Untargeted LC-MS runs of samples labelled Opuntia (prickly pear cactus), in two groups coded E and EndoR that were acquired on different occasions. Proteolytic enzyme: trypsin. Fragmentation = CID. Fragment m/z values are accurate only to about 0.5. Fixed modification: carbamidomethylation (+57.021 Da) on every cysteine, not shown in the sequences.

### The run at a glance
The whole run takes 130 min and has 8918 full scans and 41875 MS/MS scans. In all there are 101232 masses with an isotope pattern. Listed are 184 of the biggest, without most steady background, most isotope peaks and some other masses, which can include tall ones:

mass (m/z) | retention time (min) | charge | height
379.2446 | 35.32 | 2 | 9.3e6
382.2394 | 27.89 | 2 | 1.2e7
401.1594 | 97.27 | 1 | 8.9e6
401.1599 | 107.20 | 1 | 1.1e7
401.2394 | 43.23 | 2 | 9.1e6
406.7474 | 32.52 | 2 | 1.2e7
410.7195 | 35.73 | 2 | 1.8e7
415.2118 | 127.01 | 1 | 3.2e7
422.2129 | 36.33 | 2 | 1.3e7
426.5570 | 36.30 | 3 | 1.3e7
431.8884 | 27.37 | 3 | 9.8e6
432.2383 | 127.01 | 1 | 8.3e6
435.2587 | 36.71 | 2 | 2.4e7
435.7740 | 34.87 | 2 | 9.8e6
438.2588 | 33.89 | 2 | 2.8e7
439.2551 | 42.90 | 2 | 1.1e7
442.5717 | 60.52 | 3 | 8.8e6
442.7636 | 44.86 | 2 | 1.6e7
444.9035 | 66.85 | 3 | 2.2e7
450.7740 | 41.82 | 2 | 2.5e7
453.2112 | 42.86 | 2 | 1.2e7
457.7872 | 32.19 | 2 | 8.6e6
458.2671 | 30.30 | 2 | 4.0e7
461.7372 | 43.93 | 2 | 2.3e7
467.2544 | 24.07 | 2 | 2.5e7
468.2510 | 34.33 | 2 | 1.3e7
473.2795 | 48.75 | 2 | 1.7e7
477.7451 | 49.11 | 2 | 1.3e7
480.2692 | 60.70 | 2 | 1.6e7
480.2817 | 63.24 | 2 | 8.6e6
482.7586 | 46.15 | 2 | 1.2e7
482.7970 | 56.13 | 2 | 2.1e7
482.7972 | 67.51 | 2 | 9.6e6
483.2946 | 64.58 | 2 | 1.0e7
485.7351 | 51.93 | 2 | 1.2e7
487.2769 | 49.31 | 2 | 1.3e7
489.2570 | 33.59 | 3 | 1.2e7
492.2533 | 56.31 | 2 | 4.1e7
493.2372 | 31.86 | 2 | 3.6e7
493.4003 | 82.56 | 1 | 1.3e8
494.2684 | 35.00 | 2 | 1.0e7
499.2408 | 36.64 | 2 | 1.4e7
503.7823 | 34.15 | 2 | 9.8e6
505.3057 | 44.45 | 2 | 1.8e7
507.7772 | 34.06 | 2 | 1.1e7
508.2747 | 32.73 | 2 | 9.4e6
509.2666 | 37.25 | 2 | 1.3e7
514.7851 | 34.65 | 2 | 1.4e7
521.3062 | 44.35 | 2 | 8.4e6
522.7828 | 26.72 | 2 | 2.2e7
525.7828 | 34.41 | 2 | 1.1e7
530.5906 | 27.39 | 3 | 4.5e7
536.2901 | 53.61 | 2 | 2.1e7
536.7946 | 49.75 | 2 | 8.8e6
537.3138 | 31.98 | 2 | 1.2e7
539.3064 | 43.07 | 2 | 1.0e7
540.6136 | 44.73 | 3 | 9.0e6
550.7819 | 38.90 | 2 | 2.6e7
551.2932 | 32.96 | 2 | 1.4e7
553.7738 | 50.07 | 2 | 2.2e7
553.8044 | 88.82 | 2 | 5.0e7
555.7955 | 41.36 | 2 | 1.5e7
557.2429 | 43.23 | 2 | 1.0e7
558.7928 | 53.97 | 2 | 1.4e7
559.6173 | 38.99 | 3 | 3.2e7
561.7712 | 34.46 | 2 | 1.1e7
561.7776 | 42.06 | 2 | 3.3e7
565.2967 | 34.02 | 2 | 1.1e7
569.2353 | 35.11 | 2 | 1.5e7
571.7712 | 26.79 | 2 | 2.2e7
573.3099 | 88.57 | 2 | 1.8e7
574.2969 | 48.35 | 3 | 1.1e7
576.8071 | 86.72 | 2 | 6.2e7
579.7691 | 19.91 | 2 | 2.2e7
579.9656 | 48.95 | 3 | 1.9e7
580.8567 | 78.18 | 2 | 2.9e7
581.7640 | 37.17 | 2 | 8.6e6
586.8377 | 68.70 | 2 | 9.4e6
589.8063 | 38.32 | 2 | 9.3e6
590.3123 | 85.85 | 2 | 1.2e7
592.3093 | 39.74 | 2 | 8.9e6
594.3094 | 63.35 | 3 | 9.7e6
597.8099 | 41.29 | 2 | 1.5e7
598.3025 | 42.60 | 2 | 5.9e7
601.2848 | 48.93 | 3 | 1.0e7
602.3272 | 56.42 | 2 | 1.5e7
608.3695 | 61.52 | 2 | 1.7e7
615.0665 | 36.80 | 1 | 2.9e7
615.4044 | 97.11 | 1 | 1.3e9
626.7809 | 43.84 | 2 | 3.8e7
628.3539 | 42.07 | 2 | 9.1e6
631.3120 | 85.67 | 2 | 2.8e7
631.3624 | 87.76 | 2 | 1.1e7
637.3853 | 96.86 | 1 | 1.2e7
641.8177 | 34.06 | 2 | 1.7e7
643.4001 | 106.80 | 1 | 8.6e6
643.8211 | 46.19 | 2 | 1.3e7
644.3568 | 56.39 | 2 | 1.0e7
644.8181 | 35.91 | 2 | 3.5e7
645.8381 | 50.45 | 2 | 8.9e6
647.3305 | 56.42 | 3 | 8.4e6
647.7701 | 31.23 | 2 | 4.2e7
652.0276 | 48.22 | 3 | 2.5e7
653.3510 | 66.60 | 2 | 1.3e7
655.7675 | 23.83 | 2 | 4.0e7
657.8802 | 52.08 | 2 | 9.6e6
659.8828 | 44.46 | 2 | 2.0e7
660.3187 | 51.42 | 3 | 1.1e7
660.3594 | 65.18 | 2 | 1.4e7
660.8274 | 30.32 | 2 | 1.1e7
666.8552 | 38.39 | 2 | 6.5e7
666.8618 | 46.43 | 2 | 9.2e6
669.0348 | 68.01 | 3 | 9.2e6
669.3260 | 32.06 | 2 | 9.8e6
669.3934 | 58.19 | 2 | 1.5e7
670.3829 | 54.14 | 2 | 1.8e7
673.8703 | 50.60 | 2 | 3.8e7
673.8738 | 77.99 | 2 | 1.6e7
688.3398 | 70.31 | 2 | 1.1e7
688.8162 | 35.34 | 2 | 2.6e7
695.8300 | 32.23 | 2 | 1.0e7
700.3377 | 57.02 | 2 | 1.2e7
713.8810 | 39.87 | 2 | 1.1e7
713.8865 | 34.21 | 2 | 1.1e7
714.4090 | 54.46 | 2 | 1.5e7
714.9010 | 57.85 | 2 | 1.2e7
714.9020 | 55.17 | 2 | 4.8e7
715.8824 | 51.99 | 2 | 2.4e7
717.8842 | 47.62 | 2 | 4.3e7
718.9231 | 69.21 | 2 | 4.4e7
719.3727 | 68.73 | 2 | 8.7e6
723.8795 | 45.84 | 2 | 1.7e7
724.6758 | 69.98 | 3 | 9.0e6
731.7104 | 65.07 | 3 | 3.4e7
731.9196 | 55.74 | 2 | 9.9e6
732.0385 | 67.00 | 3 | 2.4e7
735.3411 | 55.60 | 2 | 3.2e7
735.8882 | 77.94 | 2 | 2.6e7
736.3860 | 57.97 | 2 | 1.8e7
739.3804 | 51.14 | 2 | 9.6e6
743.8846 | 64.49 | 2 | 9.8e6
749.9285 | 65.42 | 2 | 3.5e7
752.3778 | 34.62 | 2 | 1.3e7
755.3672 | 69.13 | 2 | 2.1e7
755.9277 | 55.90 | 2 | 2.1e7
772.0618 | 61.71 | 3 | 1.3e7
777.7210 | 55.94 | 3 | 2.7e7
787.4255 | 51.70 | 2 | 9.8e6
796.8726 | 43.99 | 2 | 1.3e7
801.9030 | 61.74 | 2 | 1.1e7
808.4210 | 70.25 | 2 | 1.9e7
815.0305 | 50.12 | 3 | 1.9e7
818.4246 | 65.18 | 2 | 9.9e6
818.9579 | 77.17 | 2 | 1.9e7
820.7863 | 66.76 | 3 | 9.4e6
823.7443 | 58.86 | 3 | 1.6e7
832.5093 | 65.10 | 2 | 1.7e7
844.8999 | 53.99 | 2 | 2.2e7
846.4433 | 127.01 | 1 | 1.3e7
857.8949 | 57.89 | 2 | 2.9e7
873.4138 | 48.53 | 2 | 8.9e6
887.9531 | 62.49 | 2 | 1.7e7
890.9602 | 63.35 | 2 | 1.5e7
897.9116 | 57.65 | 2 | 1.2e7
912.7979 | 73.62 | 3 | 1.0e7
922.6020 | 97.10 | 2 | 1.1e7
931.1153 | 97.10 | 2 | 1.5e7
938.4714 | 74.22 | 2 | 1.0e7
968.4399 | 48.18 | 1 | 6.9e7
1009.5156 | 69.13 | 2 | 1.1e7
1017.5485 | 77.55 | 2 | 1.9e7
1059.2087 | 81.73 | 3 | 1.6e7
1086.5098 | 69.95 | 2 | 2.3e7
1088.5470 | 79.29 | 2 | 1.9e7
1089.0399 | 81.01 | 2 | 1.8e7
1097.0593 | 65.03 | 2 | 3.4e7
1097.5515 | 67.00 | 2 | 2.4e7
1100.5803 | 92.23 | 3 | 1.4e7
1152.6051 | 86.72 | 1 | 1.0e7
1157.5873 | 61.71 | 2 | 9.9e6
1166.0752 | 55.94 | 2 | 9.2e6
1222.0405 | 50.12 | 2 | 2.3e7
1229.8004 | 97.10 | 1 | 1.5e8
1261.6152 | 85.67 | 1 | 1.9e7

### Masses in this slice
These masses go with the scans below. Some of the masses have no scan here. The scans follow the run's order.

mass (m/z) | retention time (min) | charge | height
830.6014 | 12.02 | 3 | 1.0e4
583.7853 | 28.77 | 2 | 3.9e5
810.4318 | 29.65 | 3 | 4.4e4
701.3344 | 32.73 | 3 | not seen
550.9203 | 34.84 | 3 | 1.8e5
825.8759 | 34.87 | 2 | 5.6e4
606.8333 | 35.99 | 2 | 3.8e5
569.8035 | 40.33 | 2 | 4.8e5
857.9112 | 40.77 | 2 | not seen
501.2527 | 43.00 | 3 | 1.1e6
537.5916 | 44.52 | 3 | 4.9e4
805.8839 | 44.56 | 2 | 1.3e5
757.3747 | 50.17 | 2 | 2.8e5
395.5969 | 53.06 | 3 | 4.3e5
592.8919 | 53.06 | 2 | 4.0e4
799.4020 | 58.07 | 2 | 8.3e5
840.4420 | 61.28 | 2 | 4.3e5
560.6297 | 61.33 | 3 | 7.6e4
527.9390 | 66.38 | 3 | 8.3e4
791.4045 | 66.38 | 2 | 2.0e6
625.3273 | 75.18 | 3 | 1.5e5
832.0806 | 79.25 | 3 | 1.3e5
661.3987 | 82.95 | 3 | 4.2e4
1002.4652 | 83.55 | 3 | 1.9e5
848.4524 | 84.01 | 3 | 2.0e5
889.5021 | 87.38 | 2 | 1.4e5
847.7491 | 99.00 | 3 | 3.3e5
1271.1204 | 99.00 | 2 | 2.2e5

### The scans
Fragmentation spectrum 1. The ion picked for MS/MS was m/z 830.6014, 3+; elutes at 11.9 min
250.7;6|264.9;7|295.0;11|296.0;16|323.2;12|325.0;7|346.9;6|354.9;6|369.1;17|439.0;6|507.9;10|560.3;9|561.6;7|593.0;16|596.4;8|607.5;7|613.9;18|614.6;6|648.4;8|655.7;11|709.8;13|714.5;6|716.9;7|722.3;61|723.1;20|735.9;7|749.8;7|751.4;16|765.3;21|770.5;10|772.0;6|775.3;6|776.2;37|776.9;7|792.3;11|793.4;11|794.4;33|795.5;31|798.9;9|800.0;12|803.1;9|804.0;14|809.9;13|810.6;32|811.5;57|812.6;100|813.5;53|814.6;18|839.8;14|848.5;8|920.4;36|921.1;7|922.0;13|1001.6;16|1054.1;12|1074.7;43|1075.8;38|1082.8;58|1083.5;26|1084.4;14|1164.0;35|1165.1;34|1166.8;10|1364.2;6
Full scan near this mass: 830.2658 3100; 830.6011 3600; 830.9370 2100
Leading candidate: not identified

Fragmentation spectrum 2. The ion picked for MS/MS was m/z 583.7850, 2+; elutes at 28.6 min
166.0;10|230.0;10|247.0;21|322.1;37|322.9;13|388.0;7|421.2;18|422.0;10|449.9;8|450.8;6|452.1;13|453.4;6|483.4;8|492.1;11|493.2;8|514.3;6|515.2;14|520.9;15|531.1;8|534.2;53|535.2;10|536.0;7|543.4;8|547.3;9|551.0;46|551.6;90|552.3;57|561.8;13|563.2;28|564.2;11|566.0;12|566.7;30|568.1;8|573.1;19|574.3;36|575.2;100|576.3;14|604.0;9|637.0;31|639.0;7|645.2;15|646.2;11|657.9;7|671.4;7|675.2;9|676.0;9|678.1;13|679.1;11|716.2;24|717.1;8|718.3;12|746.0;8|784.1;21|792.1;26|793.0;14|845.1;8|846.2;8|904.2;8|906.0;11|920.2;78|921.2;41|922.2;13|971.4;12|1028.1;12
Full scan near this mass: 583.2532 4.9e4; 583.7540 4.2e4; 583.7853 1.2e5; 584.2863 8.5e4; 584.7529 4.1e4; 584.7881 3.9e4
Leading candidate: VM(ox)QNDAAVFR (prob. 0.99)
Matched peaks:
m/z 322.1: y(2)
m/z 421.2: y(3)
m/z 492.1: y(4)
m/z 563.2: y(5)
m/z 920.2: y(8)
m/z 534.2: y(9) 2+
m/z 247.0: b(2)
m/z 604.0: b(5)
m/z 675.2: b(6)
m/z 845.1: b(8)
m/z 574.3: prec-H2O 2+
m/z 564.2: y(5) isotope
m/z 921.2: y(8) isotope

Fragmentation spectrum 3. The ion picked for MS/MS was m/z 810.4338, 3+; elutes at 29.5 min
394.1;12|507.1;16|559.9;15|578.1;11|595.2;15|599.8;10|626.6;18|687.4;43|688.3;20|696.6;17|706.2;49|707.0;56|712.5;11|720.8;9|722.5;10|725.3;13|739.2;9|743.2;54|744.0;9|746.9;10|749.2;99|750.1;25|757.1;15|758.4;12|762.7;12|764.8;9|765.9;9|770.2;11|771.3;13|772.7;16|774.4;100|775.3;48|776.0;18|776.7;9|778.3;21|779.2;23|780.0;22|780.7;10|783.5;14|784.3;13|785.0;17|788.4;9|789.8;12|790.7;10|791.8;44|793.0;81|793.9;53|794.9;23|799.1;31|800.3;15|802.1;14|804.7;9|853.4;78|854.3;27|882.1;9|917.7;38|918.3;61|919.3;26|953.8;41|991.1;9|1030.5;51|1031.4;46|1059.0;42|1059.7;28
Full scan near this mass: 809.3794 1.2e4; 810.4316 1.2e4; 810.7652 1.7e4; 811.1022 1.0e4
Leading candidate: LAQGPGAESAPAQPAAAAAPKPQTTK (prob. 0.90)
Matched peaks:
m/z 626.6: y(13) 2+
m/z 774.4: y(16) 2+
m/z 853.4: y(18) 2+
m/z 918.3: y(19) 2+
m/z 953.8: y(20) 2+
m/z 1030.5: y(22) 2+
m/z 687.4: y(22) 3+
m/z 1059.0: y(23) 2+
m/z 749.2: y(24) 3+
m/z 595.2: b(7)
m/z 804.7: prec-H2O 3+

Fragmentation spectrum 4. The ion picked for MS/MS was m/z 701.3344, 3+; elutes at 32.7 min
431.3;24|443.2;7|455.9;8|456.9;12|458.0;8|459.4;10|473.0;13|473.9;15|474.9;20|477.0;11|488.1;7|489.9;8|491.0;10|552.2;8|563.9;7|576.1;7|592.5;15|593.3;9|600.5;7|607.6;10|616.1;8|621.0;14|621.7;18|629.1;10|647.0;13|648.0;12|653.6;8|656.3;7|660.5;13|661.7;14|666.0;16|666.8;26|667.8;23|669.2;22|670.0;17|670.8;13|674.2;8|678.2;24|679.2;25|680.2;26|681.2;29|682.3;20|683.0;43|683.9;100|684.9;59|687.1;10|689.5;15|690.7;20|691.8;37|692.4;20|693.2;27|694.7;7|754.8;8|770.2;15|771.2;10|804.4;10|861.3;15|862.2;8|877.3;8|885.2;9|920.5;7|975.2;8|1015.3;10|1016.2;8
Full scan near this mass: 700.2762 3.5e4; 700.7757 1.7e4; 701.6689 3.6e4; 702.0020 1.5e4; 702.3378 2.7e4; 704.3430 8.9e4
Leading candidate: RPDVWESEQGGPSTVQSSR (prob. 0.99)
Matched peaks:
m/z 861.3: y(8)
m/z 488.1: y(10) 2+
m/z 552.2: y(11) 2+
m/z 862.2: y(8) isotope

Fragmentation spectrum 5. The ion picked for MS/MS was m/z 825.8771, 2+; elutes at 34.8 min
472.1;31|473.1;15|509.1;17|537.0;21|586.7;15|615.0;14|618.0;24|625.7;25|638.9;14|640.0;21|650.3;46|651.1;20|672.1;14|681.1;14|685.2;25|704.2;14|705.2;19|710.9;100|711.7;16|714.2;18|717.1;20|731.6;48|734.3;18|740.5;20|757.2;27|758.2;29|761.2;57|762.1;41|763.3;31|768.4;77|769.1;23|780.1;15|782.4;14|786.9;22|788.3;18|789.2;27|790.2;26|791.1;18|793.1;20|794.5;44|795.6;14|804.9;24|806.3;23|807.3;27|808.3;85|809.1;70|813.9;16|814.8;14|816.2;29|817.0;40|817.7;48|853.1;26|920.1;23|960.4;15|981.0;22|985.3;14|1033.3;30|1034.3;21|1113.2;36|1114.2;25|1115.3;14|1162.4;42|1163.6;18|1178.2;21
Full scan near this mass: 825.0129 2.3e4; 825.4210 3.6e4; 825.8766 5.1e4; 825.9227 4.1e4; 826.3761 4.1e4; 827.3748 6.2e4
Leading candidate: TSYHELNQMAEEAK (prob. 0.90)
Matched peaks:
m/z 806.3: y(7)
m/z 920.1: y(8)
m/z 1033.3: y(9)
m/z 1162.4: y(10)
m/z 650.3: y(11) 2+
m/z 618.0: b(5)
m/z 817.0: prec-H2O 2+
m/z 817.7: prec-NH3 2+
m/z 1034.3: y(9) isotope
m/z 1163.6: y(10) isotope

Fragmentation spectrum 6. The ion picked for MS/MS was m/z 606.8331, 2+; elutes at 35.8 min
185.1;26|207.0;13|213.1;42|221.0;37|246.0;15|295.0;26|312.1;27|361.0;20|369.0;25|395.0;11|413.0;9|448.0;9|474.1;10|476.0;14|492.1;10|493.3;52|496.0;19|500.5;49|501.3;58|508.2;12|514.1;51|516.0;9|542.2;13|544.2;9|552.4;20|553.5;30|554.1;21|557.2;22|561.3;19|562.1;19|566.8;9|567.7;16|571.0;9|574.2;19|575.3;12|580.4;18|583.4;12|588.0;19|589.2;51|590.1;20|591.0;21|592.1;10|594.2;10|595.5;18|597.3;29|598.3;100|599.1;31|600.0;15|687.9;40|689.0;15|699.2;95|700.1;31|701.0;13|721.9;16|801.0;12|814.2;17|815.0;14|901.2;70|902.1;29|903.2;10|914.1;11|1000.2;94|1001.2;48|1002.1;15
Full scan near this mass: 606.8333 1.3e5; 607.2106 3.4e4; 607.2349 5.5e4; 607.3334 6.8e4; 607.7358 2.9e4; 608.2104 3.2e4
Leading candidate: VIVSDPQIDAR (prob. 0.99)
Matched peaks:
m/z 246.0: y(2)
m/z 361.0: y(3)
m/z 474.1: y(4)
m/z 699.2: y(6)
m/z 814.2: y(7)
m/z 901.2: y(8)
m/z 1000.2: y(9)
m/z 500.5: y(9) 2+
m/z 557.2: y(10) 2+
m/z 213.1: b(2)
m/z 312.1: b(3)
m/z 514.1: b(5)
m/z 496.0: b(5)-H2O
m/z 185.1: a(2)
m/z 700.1: y(6) isotope
m/z 902.1: y(8) isotope
m/z 1001.2: y(9) isotope

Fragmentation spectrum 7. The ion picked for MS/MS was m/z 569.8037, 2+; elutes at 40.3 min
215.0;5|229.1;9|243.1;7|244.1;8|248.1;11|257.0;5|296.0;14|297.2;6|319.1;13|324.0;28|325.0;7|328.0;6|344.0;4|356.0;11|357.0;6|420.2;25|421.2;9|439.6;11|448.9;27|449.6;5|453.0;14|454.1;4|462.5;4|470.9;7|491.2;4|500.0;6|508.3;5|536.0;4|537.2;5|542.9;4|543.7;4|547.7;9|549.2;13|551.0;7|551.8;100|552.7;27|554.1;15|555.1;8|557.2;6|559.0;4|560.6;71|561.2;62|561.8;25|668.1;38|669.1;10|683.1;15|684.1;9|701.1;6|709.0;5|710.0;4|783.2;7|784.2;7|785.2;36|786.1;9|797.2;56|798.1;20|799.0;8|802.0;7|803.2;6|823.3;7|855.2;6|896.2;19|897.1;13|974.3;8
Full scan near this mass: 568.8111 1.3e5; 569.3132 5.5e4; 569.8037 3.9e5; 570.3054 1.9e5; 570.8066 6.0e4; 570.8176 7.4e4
Leading candidate: ELVETFTATK (prob. 0.99)
Matched peaks:
m/z 248.1: y(2)
m/z 319.1: y(3)
m/z 420.2: y(4)
m/z 668.1: y(6)
m/z 797.2: y(7)
m/z 896.2: y(8)
m/z 448.9: y(8) 2+
m/z 243.1: b(2)
m/z 549.2: y(5)-H2O
m/z 324.0: b(3)-H2O
m/z 453.0: b(4)-H2O
m/z 554.1: b(5)-H2O
m/z 701.1: b(6)-H2O
m/z 974.3: b(9)-H2O
m/z 215.0: a(2)
m/z 560.6: prec-H2O 2+
m/z 421.2: y(4) isotope
m/z 454.1: b(4)-H2O isotope
m/z 669.1: y(6) isotope
m/z 798.1: y(7) isotope
m/z 897.1: y(8) isotope

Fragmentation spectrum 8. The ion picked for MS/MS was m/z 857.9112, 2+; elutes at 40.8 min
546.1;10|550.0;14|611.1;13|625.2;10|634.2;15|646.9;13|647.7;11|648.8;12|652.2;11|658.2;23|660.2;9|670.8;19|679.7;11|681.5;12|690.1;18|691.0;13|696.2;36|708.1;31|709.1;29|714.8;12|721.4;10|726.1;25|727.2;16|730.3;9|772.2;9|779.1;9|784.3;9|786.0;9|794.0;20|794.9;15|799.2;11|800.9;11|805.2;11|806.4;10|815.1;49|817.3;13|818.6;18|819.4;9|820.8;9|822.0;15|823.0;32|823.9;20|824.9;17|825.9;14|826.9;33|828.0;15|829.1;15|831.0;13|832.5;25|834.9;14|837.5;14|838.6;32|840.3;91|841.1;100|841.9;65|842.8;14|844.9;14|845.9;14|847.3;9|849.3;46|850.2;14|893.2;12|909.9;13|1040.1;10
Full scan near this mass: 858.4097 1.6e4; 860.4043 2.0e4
Leading candidate: KQEQQYFEEMVQK (prob. 0.90)
Matched peaks:
m/z 634.2: y(5)
m/z 625.2: b(5)-NH3
m/z 849.3: prec-H2O 2+

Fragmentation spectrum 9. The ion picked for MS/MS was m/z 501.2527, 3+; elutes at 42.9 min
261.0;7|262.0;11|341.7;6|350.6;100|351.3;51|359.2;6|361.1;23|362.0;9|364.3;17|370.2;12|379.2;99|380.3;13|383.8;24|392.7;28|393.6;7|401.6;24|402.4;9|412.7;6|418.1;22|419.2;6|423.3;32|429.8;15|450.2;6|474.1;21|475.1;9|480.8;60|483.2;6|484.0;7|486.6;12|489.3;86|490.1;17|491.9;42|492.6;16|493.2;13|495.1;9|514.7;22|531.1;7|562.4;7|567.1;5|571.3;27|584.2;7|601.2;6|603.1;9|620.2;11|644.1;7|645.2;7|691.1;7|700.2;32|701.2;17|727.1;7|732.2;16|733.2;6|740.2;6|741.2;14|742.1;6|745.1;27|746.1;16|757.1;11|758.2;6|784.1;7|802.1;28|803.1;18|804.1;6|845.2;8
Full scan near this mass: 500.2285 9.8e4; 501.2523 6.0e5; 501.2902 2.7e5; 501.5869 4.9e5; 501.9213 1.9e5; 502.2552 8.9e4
Leading candidate: IHYETTGPEIWR (prob. 0.99)
Matched peaks:
m/z 361.1: y(2)
m/z 474.1: y(3)
m/z 603.1: y(4)
m/z 700.2: y(5)
m/z 350.6: y(5) 2+
m/z 757.1: y(6)
m/z 379.2: y(6) 2+
m/z 429.8: y(7) 2+
m/z 644.1: b(5)
m/z 745.1: b(6)
m/z 802.1: b(7)
m/z 401.6: b(7) 2+
m/z 450.2: b(8) 2+
m/z 514.7: b(9) 2+
m/z 571.3: b(10) 2+
m/z 392.7: b(7)-H2O 2+
m/z 495.1: prec-H2O 3+
m/z 475.1: y(3) isotope
m/z 701.2: y(5) isotope
m/z 746.1: b(6) isotope
m/z 758.2: y(6) isotope
m/z 803.1: b(7) isotope

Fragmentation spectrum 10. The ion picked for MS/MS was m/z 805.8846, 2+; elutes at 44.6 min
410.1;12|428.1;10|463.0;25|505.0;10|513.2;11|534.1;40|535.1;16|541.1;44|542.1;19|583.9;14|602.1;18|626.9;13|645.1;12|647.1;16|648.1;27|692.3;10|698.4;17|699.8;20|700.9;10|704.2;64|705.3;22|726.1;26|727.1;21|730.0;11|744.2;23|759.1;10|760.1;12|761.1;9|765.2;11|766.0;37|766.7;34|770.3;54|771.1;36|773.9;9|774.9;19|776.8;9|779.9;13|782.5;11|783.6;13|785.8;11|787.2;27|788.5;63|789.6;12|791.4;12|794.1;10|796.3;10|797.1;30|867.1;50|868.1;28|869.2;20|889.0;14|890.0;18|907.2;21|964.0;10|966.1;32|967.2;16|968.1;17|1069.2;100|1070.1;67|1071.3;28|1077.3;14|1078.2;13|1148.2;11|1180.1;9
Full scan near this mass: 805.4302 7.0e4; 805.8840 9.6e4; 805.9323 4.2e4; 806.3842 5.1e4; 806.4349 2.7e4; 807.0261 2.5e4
Leading candidate: ASGAGSDVVYGLAQCR (prob. 0.99)
Matched peaks:
m/z 463.0: y(3)
m/z 534.1: y(4)
m/z 647.1: y(5)
m/z 704.2: y(6)
m/z 867.1: y(7)
m/z 966.1: y(8)
m/z 698.4: y(13) 2+
m/z 770.3: y(15) 2+
m/z 645.1: b(8)
m/z 744.2: b(9)
m/z 907.2: b(10)
m/z 1077.3: b(12)
m/z 1148.2: b(13)
m/z 726.1: b(9)-H2O
m/z 797.1: prec-H2O 2+
m/z 535.1: y(4) isotope
m/z 705.3: y(6) isotope
m/z 868.1: y(7) isotope
m/z 967.2: y(8) isotope

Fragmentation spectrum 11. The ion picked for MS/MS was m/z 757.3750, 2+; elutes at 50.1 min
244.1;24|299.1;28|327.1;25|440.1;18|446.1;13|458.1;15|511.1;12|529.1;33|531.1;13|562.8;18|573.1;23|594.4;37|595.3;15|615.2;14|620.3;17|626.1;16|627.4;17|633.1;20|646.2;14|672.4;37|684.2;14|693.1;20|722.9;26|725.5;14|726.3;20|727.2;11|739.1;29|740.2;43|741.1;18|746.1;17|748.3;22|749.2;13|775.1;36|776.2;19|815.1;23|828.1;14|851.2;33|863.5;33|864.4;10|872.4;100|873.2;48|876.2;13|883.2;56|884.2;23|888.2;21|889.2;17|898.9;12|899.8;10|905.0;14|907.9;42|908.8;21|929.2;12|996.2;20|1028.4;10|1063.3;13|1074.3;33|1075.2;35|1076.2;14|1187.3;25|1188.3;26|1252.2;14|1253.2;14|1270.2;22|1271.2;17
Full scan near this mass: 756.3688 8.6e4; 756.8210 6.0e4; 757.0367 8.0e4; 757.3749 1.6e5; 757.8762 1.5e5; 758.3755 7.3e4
Leading candidate: YYIGEIDESTVPK (prob. 0.99)
Matched peaks:
m/z 244.1: y(2)
m/z 531.1: y(5)
m/z 775.1: y(7)
m/z 888.2: y(8)
m/z 1074.3: y(10)
m/z 1187.3: y(11)
m/z 594.4: y(11) 2+
m/z 327.1: b(2)
m/z 440.1: b(3)
m/z 626.1: b(5)
m/z 739.1: b(6)
m/z 1270.2: b(11)
m/z 299.1: a(2)
m/z 748.3: prec-H2O 2+
m/z 776.2: y(7) isotope
m/z 1271.2: b(11) isotope

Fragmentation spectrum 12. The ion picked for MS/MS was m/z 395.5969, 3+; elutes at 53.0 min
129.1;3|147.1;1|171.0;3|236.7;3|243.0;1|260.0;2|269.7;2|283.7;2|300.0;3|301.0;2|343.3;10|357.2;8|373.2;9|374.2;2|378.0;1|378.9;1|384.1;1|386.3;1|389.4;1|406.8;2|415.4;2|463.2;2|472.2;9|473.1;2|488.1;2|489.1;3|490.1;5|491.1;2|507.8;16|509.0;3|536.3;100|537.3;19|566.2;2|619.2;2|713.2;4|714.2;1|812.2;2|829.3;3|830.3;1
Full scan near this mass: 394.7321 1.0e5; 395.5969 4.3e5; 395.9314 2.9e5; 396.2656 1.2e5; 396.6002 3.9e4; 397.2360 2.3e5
Leading candidate: LGGKPLFVLIK (prob. 0.99)
Matched peaks:
m/z 260.0: y(2)
m/z 373.2: y(3)
m/z 472.2: y(4)
m/z 236.7: y(4) 2+
m/z 619.2: y(5)
m/z 829.3: y(7)
m/z 507.8: y(9) 2+
m/z 536.3: y(10) 2+
m/z 171.0: b(2)
m/z 566.2: b(6)
m/z 283.7: b(6) 2+
m/z 713.2: b(7)
m/z 357.2: b(7) 2+
m/z 374.2: y(3) isotope
m/z 473.1: y(4) isotope
m/z 714.2: b(7) isotope
m/z 830.3: y(7) isotope

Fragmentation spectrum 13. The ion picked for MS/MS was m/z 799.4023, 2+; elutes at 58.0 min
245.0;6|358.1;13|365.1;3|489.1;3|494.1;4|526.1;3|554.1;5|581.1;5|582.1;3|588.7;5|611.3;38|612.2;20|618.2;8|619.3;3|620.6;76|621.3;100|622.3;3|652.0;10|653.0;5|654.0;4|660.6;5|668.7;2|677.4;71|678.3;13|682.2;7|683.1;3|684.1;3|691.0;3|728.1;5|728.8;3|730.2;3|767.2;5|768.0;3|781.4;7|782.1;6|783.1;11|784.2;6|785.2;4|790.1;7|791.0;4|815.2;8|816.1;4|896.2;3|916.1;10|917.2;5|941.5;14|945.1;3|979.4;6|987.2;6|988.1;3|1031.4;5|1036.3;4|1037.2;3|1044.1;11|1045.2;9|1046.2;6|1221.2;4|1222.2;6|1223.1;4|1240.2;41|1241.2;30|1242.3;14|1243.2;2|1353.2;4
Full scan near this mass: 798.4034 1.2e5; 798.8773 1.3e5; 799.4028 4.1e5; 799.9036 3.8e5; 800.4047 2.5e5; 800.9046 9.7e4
Leading candidate: MILPVGATSFSEAM(ox)K (prob. 0.99)
Matched peaks:
m/z 365.1: y(3)
m/z 581.1: y(5)
m/z 728.1: y(6)
m/z 815.2: y(7)
m/z 916.1: y(8)
m/z 987.2: y(9)
m/z 1044.1: y(10)
m/z 1240.2: y(12)
m/z 621.3: y(12) 2+
m/z 677.4: y(13) 2+
m/z 245.0: b(2)
m/z 358.1: b(3)
m/z 554.1: b(5)
m/z 611.3: b(6)
m/z 682.2: b(7)
m/z 783.1: b(8)
m/z 526.1: a(5)
m/z 582.1: y(5) isotope
m/z 612.2: b(6) isotope
m/z 683.1: b(7) isotope
m/z 784.2: b(8) isotope
m/z 816.1: y(7) isotope
m/z 917.2: y(8) isotope
m/z 988.1: y(9) isotope
m/z 1045.2: y(10) isotope
m/z 1241.2: y(12) isotope

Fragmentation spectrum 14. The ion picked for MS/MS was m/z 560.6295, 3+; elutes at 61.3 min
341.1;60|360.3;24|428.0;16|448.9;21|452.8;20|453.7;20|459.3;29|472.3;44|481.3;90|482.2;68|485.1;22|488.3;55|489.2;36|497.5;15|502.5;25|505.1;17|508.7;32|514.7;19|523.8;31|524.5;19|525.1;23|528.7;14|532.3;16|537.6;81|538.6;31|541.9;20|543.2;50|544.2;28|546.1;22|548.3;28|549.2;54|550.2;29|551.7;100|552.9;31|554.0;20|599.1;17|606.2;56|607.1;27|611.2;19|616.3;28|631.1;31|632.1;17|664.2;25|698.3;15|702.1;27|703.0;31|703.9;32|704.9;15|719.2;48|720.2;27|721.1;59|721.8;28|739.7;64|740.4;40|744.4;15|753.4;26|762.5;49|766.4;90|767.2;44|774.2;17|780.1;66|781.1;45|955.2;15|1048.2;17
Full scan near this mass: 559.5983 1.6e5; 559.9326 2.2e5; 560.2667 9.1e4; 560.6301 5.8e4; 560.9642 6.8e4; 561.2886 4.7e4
Leading candidate: GVYETPGGTVLFNAVR (prob. 0.90)
Matched peaks:
m/z 459.3: y(4)
m/z 606.2: y(5)
m/z 719.2: y(6)
m/z 360.3: y(6) 2+
m/z 616.3: y(12) 2+
m/z 762.5: y(14) 2+
m/z 448.9: b(4)
m/z 481.3: b(10) 2+
m/z 537.6: b(11) 2+
m/z 611.2: b(12) 2+
m/z 703.9: b(14) 2+
m/z 702.1: y(6)-NH3
m/z 472.3: b(10)-H2O 2+
m/z 528.7: b(11)-H2O 2+
m/z 744.4: b(15)-H2O 2+
m/z 753.4: b(15) 2+ or y(14)-H2O 2+
m/z 607.1: y(5) isotope
m/z 720.2: y(6) isotope

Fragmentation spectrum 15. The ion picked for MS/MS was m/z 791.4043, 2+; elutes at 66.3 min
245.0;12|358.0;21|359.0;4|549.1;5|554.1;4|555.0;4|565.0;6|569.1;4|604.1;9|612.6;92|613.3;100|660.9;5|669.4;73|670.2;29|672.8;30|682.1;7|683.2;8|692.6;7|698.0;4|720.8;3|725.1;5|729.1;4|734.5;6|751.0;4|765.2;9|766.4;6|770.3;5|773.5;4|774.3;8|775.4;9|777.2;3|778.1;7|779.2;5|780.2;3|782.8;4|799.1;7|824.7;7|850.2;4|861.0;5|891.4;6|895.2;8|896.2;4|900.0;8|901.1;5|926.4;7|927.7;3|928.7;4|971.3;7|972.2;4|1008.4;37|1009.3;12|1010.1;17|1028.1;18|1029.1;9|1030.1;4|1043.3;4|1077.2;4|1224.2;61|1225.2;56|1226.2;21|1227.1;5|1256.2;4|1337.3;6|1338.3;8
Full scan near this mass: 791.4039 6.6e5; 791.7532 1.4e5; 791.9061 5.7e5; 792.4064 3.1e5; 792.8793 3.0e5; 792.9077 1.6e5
Against scan 13, this peptide measures about 16.00 Da lighter. The peaks in common include scan 13's b(2), b(3), b(5) and b(7). Moved by the same mass: that scan's y(5) to 565.0, y(7) to 799.1, y(8) to 900.0, y(9) to 971.3, y(10) to 1028.1.
Leading candidate: MILPVGATSFSEAMK (prob. 0.99)
Matched peaks:
m/z 565.0: y(5)
m/z 799.1: y(7)
m/z 900.0: y(8)
m/z 971.3: y(9)
m/z 1028.1: y(10)
m/z 1224.2: y(12)
m/z 612.6: y(12) 2+
m/z 1337.3: y(13)
m/z 669.4: y(13) 2+
m/z 245.0: b(2)
m/z 358.0: b(3)
m/z 554.1: b(5)
m/z 682.1: b(7)
m/z 1010.1: y(10)-H2O
m/z 765.2: b(8)-H2O
m/z 359.0: b(3) isotope
m/z 901.1: y(8) isotope
m/z 972.2: y(9) isotope
m/z 1029.1: y(10) isotope
m/z 1225.2: y(12) isotope

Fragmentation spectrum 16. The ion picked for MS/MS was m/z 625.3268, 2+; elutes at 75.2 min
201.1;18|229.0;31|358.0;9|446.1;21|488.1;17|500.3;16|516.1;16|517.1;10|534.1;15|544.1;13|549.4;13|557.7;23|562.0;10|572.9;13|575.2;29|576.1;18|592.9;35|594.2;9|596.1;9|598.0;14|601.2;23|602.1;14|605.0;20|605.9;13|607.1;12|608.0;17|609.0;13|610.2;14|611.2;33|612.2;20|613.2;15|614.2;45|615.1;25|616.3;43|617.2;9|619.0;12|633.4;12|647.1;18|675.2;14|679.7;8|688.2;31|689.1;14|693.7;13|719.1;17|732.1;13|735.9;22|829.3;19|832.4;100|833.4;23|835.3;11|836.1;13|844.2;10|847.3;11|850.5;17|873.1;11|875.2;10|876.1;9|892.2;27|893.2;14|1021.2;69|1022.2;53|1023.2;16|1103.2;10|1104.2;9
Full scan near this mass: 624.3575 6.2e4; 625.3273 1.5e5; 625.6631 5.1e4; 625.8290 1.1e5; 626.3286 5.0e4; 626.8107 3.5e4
Leading candidate: VEEGFLEWLK (prob. 0.98)
Matched peaks:
m/z 446.1: y(3)
m/z 575.2: y(4)
m/z 688.2: y(5)
m/z 835.3: y(6)
m/z 892.2: y(7)
m/z 1021.2: y(8)
m/z 229.0: b(2)
m/z 358.0: b(3)
m/z 562.0: b(5)
m/z 675.2: b(6)
m/z 1103.2: b(9)
m/z 544.1: b(5)-H2O
m/z 616.3: prec-H2O 2+
m/z 689.1: y(5) isotope
m/z 893.2: y(7) isotope
m/z 1022.2: y(8) isotope
m/z 1104.2: b(9) isotope

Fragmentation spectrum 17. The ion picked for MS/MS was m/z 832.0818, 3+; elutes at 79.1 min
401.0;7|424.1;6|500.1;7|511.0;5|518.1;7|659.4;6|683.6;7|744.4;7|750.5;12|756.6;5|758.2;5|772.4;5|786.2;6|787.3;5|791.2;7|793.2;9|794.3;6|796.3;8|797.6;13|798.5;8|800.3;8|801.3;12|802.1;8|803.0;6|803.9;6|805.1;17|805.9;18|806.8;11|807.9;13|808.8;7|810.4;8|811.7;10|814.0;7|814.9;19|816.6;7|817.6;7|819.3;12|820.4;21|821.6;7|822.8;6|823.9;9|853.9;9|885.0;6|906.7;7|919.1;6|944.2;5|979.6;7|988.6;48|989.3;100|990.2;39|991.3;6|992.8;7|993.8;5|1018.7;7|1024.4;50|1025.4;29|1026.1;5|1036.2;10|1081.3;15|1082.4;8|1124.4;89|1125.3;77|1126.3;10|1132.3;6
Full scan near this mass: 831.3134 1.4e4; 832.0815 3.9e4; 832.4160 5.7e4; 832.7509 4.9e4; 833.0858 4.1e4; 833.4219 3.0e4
Leading candidate: FVSIAPFDDEEVQSHYLALWK (prob. 0.55); else none of these (prob. 0.45)
Matched peaks:
m/z 793.2: y(6)
m/z 989.3: y(16) 2+
m/z 1024.4: y(17) 2+
m/z 1081.3: y(18) 2+
m/z 1124.4: y(19) 2+
m/z 750.5: y(19) 3+

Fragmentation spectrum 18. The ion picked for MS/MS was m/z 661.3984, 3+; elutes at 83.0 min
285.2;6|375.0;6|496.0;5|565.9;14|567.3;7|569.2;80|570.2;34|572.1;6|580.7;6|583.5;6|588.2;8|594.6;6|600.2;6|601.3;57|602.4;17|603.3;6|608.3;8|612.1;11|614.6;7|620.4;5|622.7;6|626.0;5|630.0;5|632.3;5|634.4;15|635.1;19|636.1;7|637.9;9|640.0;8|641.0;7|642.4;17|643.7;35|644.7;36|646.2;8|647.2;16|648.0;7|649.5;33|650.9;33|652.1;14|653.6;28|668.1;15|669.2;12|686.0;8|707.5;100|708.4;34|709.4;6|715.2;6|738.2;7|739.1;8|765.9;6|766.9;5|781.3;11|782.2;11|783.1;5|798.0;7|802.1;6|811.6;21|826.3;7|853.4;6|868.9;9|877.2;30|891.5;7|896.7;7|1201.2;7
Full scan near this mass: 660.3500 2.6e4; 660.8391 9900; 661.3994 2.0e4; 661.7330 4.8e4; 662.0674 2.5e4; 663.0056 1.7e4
Leading candidate: VLVTGAAGQIGYALVPLIAR (prob. 0.90)
Matched peaks:
m/z 569.2: y(5)
m/z 668.1: y(6)
m/z 781.3: y(7)
m/z 612.1: b(7)
m/z 565.9: b(12) 2+
m/z 601.3: b(13) 2+
m/z 707.5: b(15) 2+
m/z 868.9: b(18) 2+
m/z 570.2: y(5) isotope

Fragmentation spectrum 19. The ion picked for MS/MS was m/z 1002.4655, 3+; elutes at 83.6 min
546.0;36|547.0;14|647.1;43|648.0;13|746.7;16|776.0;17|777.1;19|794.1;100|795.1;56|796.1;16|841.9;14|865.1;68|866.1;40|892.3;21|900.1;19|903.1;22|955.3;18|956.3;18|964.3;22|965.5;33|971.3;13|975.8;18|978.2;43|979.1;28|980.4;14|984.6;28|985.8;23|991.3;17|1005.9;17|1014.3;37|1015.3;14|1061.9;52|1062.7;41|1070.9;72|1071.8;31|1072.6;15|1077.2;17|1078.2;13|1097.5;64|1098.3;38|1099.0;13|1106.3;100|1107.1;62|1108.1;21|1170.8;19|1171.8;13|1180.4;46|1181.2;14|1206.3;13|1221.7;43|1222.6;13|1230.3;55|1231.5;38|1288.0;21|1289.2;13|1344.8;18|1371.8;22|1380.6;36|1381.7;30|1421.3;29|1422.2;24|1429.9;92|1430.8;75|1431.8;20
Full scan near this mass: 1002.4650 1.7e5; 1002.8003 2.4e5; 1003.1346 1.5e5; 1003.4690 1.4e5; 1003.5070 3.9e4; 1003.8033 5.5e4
Leading candidate: SHDNTGPDPSWDVEYVEVIAFTDNAVK (prob. 0.90)
Matched peaks:
m/z 546.0: y(5)
m/z 647.1: y(6)
m/z 794.1: y(7)
m/z 865.1: y(8)
m/z 978.2: y(9)
m/z 1077.2: y(10)
m/z 1206.3: y(11)
m/z 900.1: b(16) 2+
m/z 1014.3: b(18) 2+
m/z 1070.9: b(19) 2+
m/z 1106.3: b(20) 2+
m/z 1180.4: b(21) 2+
m/z 1230.3: b(22) 2+
m/z 1288.0: b(23) 2+
m/z 1344.8: b(24) 2+
m/z 1380.6: b(25) 2+
m/z 1429.9: b(26) 2+
m/z 777.1: y(7)-NH3
m/z 903.1: b(9)-H2O
m/z 1170.8: b(21)-H2O 2+
m/z 547.0: y(5) isotope
m/z 648.0: y(6) isotope
m/z 795.1: y(7) isotope
m/z 866.1: y(8) isotope
m/z 979.1: y(9) isotope
m/z 1078.2: y(10) isotope

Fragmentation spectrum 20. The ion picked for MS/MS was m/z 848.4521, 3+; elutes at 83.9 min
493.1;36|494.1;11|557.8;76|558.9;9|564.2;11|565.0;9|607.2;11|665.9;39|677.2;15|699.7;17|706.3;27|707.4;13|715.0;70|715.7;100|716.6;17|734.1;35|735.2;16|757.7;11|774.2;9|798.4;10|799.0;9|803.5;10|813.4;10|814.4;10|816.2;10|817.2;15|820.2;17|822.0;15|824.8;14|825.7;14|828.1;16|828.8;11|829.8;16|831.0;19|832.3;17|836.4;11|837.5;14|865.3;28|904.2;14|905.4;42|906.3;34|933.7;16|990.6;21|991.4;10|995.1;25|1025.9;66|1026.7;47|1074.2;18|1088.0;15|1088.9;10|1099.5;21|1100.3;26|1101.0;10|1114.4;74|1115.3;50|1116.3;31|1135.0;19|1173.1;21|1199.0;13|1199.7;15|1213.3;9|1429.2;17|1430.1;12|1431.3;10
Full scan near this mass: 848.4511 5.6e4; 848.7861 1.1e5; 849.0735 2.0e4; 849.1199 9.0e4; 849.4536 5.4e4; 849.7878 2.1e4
Leading candidate: DSGFFGGHGIVGAQVPLGIGLAFAQK (prob. 0.99)
Matched peaks:
m/z 493.1: y(4)
m/z 564.2: y(5)
m/z 677.2: y(6)
m/z 734.1: y(7)
m/z 904.2: y(9)
m/z 1114.4: y(11)
m/z 557.8: y(11) 2+
m/z 1213.3: y(12)
m/z 607.2: y(12) 2+
m/z 1074.2: b(11)
m/z 665.9: b(14) 2+
m/z 715.7: b(15) 2+
m/z 820.2: b(17) 2+
m/z 905.4: b(19) 2+
m/z 933.7: b(20) 2+
m/z 990.6: b(21) 2+
m/z 1025.9: b(22) 2+
m/z 1099.5: b(23) 2+
m/z 1135.0: b(24) 2+
m/z 1199.0: b(25) 2+
m/z 494.1: y(4) isotope
m/z 1115.3: y(11) isotope

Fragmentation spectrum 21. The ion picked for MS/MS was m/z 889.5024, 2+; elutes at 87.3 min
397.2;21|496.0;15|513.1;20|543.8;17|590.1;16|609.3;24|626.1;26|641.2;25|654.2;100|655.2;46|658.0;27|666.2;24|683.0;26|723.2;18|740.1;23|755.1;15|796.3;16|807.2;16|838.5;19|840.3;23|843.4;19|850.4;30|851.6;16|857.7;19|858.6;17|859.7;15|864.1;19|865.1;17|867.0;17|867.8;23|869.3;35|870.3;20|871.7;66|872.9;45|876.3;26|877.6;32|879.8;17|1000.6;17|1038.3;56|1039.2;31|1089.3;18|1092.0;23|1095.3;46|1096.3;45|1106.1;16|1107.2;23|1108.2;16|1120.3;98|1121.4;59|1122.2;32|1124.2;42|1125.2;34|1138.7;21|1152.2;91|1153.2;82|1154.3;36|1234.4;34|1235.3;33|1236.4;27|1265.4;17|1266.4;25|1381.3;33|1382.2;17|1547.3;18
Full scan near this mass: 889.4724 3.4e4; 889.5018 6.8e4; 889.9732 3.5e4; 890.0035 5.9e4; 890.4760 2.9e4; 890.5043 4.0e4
Leading candidate: DAVNLLGGPTWPVLLGR (prob. 0.99)
Matched peaks:
m/z 654.2: y(6)
m/z 840.3: y(7)
m/z 1038.3: y(9)
m/z 1095.3: y(10)
m/z 1152.2: y(11)
m/z 1265.4: y(12)
m/z 796.3: y(15) 2+
m/z 513.1: b(5)
m/z 626.1: b(6)
m/z 683.0: b(7)
m/z 740.1: b(8)
m/z 1124.2: b(11)
m/z 496.0: b(5)-NH3
m/z 666.2: b(7)-NH3
m/z 723.2: b(8)-NH3
m/z 1107.2: b(11)-NH3
m/z 655.2: y(6) isotope
m/z 1039.2: y(9) isotope
m/z 1108.2: b(11)-NH3 isotope
m/z 1125.2: b(11) isotope
m/z 1153.2: y(11) isotope

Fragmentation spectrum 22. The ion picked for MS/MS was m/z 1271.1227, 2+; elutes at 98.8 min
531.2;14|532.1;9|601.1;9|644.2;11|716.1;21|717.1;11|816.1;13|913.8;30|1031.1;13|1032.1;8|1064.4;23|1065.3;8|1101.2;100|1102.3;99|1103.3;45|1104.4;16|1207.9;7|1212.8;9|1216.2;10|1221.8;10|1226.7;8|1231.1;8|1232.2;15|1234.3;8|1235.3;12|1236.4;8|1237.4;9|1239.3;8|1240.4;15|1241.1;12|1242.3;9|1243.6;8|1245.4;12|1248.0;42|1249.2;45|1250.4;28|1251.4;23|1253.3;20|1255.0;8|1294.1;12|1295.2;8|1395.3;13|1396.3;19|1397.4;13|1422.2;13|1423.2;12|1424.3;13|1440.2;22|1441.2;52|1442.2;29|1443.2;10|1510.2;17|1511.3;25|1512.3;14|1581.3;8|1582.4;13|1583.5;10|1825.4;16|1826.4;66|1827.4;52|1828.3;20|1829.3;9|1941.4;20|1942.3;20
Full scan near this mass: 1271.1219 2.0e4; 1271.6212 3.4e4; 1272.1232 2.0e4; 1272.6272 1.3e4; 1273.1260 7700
Leading candidate: SLDVWDPFADFFPSTTALSAPTR (prob. 0.99)
Matched peaks:
m/z 531.2: y(5)
m/z 644.2: y(6)
m/z 816.1: y(8)
m/z 1101.2: y(11)
m/z 1395.3: y(13)
m/z 1581.3: y(15)
m/z 1825.4: y(17)
m/z 601.1: b(5)
m/z 716.1: b(6)
m/z 1031.1: b(9)
m/z 1440.2: b(12)
m/z 1826.4: b(16)
m/z 1231.1: y(12)-NH3
m/z 717.1: b(6) isotope
m/z 1032.1: b(9) isotope
m/z 1827.4: b(16) isotope

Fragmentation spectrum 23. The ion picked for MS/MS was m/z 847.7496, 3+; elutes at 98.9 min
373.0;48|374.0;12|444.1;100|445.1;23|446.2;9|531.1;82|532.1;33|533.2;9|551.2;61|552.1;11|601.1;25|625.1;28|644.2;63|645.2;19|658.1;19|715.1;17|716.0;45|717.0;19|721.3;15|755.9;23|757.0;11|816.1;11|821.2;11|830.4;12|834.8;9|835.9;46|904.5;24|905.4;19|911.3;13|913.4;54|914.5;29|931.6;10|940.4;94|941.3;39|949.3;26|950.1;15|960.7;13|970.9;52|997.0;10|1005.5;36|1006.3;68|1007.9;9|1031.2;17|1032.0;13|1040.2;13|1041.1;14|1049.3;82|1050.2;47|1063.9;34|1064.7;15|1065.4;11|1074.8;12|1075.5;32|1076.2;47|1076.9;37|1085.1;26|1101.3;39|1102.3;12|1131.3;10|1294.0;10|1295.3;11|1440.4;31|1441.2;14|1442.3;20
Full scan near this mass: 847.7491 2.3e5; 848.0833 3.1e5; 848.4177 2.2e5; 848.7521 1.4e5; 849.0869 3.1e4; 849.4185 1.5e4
The same neutral mass as scan 22, in a different charge state and at about the same time. Shared peaks include scan 22's b(5), b(6), b(9), b(12), y(5), y(6), y(8) and y(11).
Leading candidate: SLDVWDPFADFFPSTTALSAPTR (prob. 0.99)
Matched peaks:
m/z 373.0: y(3)
m/z 444.1: y(4)
m/z 531.1: y(5)
m/z 644.2: y(6)
m/z 715.1: y(7)
m/z 816.1: y(8)
m/z 1101.3: y(11)
m/z 551.2: y(11) 2+
m/z 625.1: y(12) 2+
m/z 755.9: y(14) 2+
m/z 913.4: y(17) 2+
m/z 970.9: y(18) 2+
m/z 1063.9: y(19) 2+
m/z 601.1: b(5)
m/z 716.0: b(6)
m/z 1031.2: b(9)
m/z 1440.4: b(12)
m/z 949.3: b(17) 2+
m/z 1006.3: b(18) 2+
m/z 1049.3: b(19) 2+
m/z 1085.1: b(20) 2+
m/z 940.4: b(17)-H2O 2+
m/z 997.0: b(18)-H2O 2+
m/z 374.0: y(3) isotope
m/z 445.1: y(4) isotope
m/z 532.1: y(5) isotope
m/z 645.2: y(6) isotope
m/z 717.0: b(6) isotope
m/z 1032.0: b(9) isotope
m/z 1102.3: y(11) isotope
m/z 1441.2: b(12) isotope

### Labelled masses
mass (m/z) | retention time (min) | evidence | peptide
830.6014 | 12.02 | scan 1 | unassigned
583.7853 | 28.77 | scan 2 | VM(ox)QNDAAVFR
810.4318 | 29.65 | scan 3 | LAQGPGAESAPAQPAAAAAPKPQTTK
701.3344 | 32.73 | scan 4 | RPDVWESEQGGPSTVQSSR
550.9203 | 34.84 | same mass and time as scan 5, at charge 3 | TSYHELNQMAEEAK
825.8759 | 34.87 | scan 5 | TSYHELNQMAEEAK
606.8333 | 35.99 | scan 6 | VIVSDPQIDAR
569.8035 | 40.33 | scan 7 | ELVETFTATK
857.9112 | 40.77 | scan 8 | KQEQQYFEEMVQK
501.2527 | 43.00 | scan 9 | IHYETTGPEIWR
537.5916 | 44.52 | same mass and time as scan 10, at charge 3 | ASGAGSDVVYGLAQCR
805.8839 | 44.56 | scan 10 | ASGAGSDVVYGLAQCR
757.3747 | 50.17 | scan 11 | YYIGEIDESTVPK
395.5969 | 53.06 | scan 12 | LGGKPLFVLIK
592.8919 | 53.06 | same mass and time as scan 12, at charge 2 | LGGKPLFVLIK
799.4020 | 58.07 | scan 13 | MILPVGATSFSEAM(ox)K
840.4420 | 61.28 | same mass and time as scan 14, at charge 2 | GVYETPGGTVLFNAVR
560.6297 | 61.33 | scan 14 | GVYETPGGTVLFNAVR
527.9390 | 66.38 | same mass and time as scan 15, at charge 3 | MILPVGATSFSEAMK
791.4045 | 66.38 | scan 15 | MILPVGATSFSEAMK
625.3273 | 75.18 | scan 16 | VEEGFLEWLK
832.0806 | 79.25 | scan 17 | FVSIAPFDDEEVQSHYLALWK (uncertain)
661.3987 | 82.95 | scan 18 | VLVTGAAGQIGYALVPLIAR
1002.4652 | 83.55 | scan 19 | SHDNTGPDPSWDVEYVEVIAFTDNAVK
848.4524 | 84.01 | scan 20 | DSGFFGGHGIVGAQVPLGIGLAFAQK
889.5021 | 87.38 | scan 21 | DAVNLLGGPTWPVLLGR
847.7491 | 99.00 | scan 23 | SLDVWDPFADFFPSTTALSAPTR
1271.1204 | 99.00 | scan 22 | SLDVWDPFADFFPSTTALSAPTR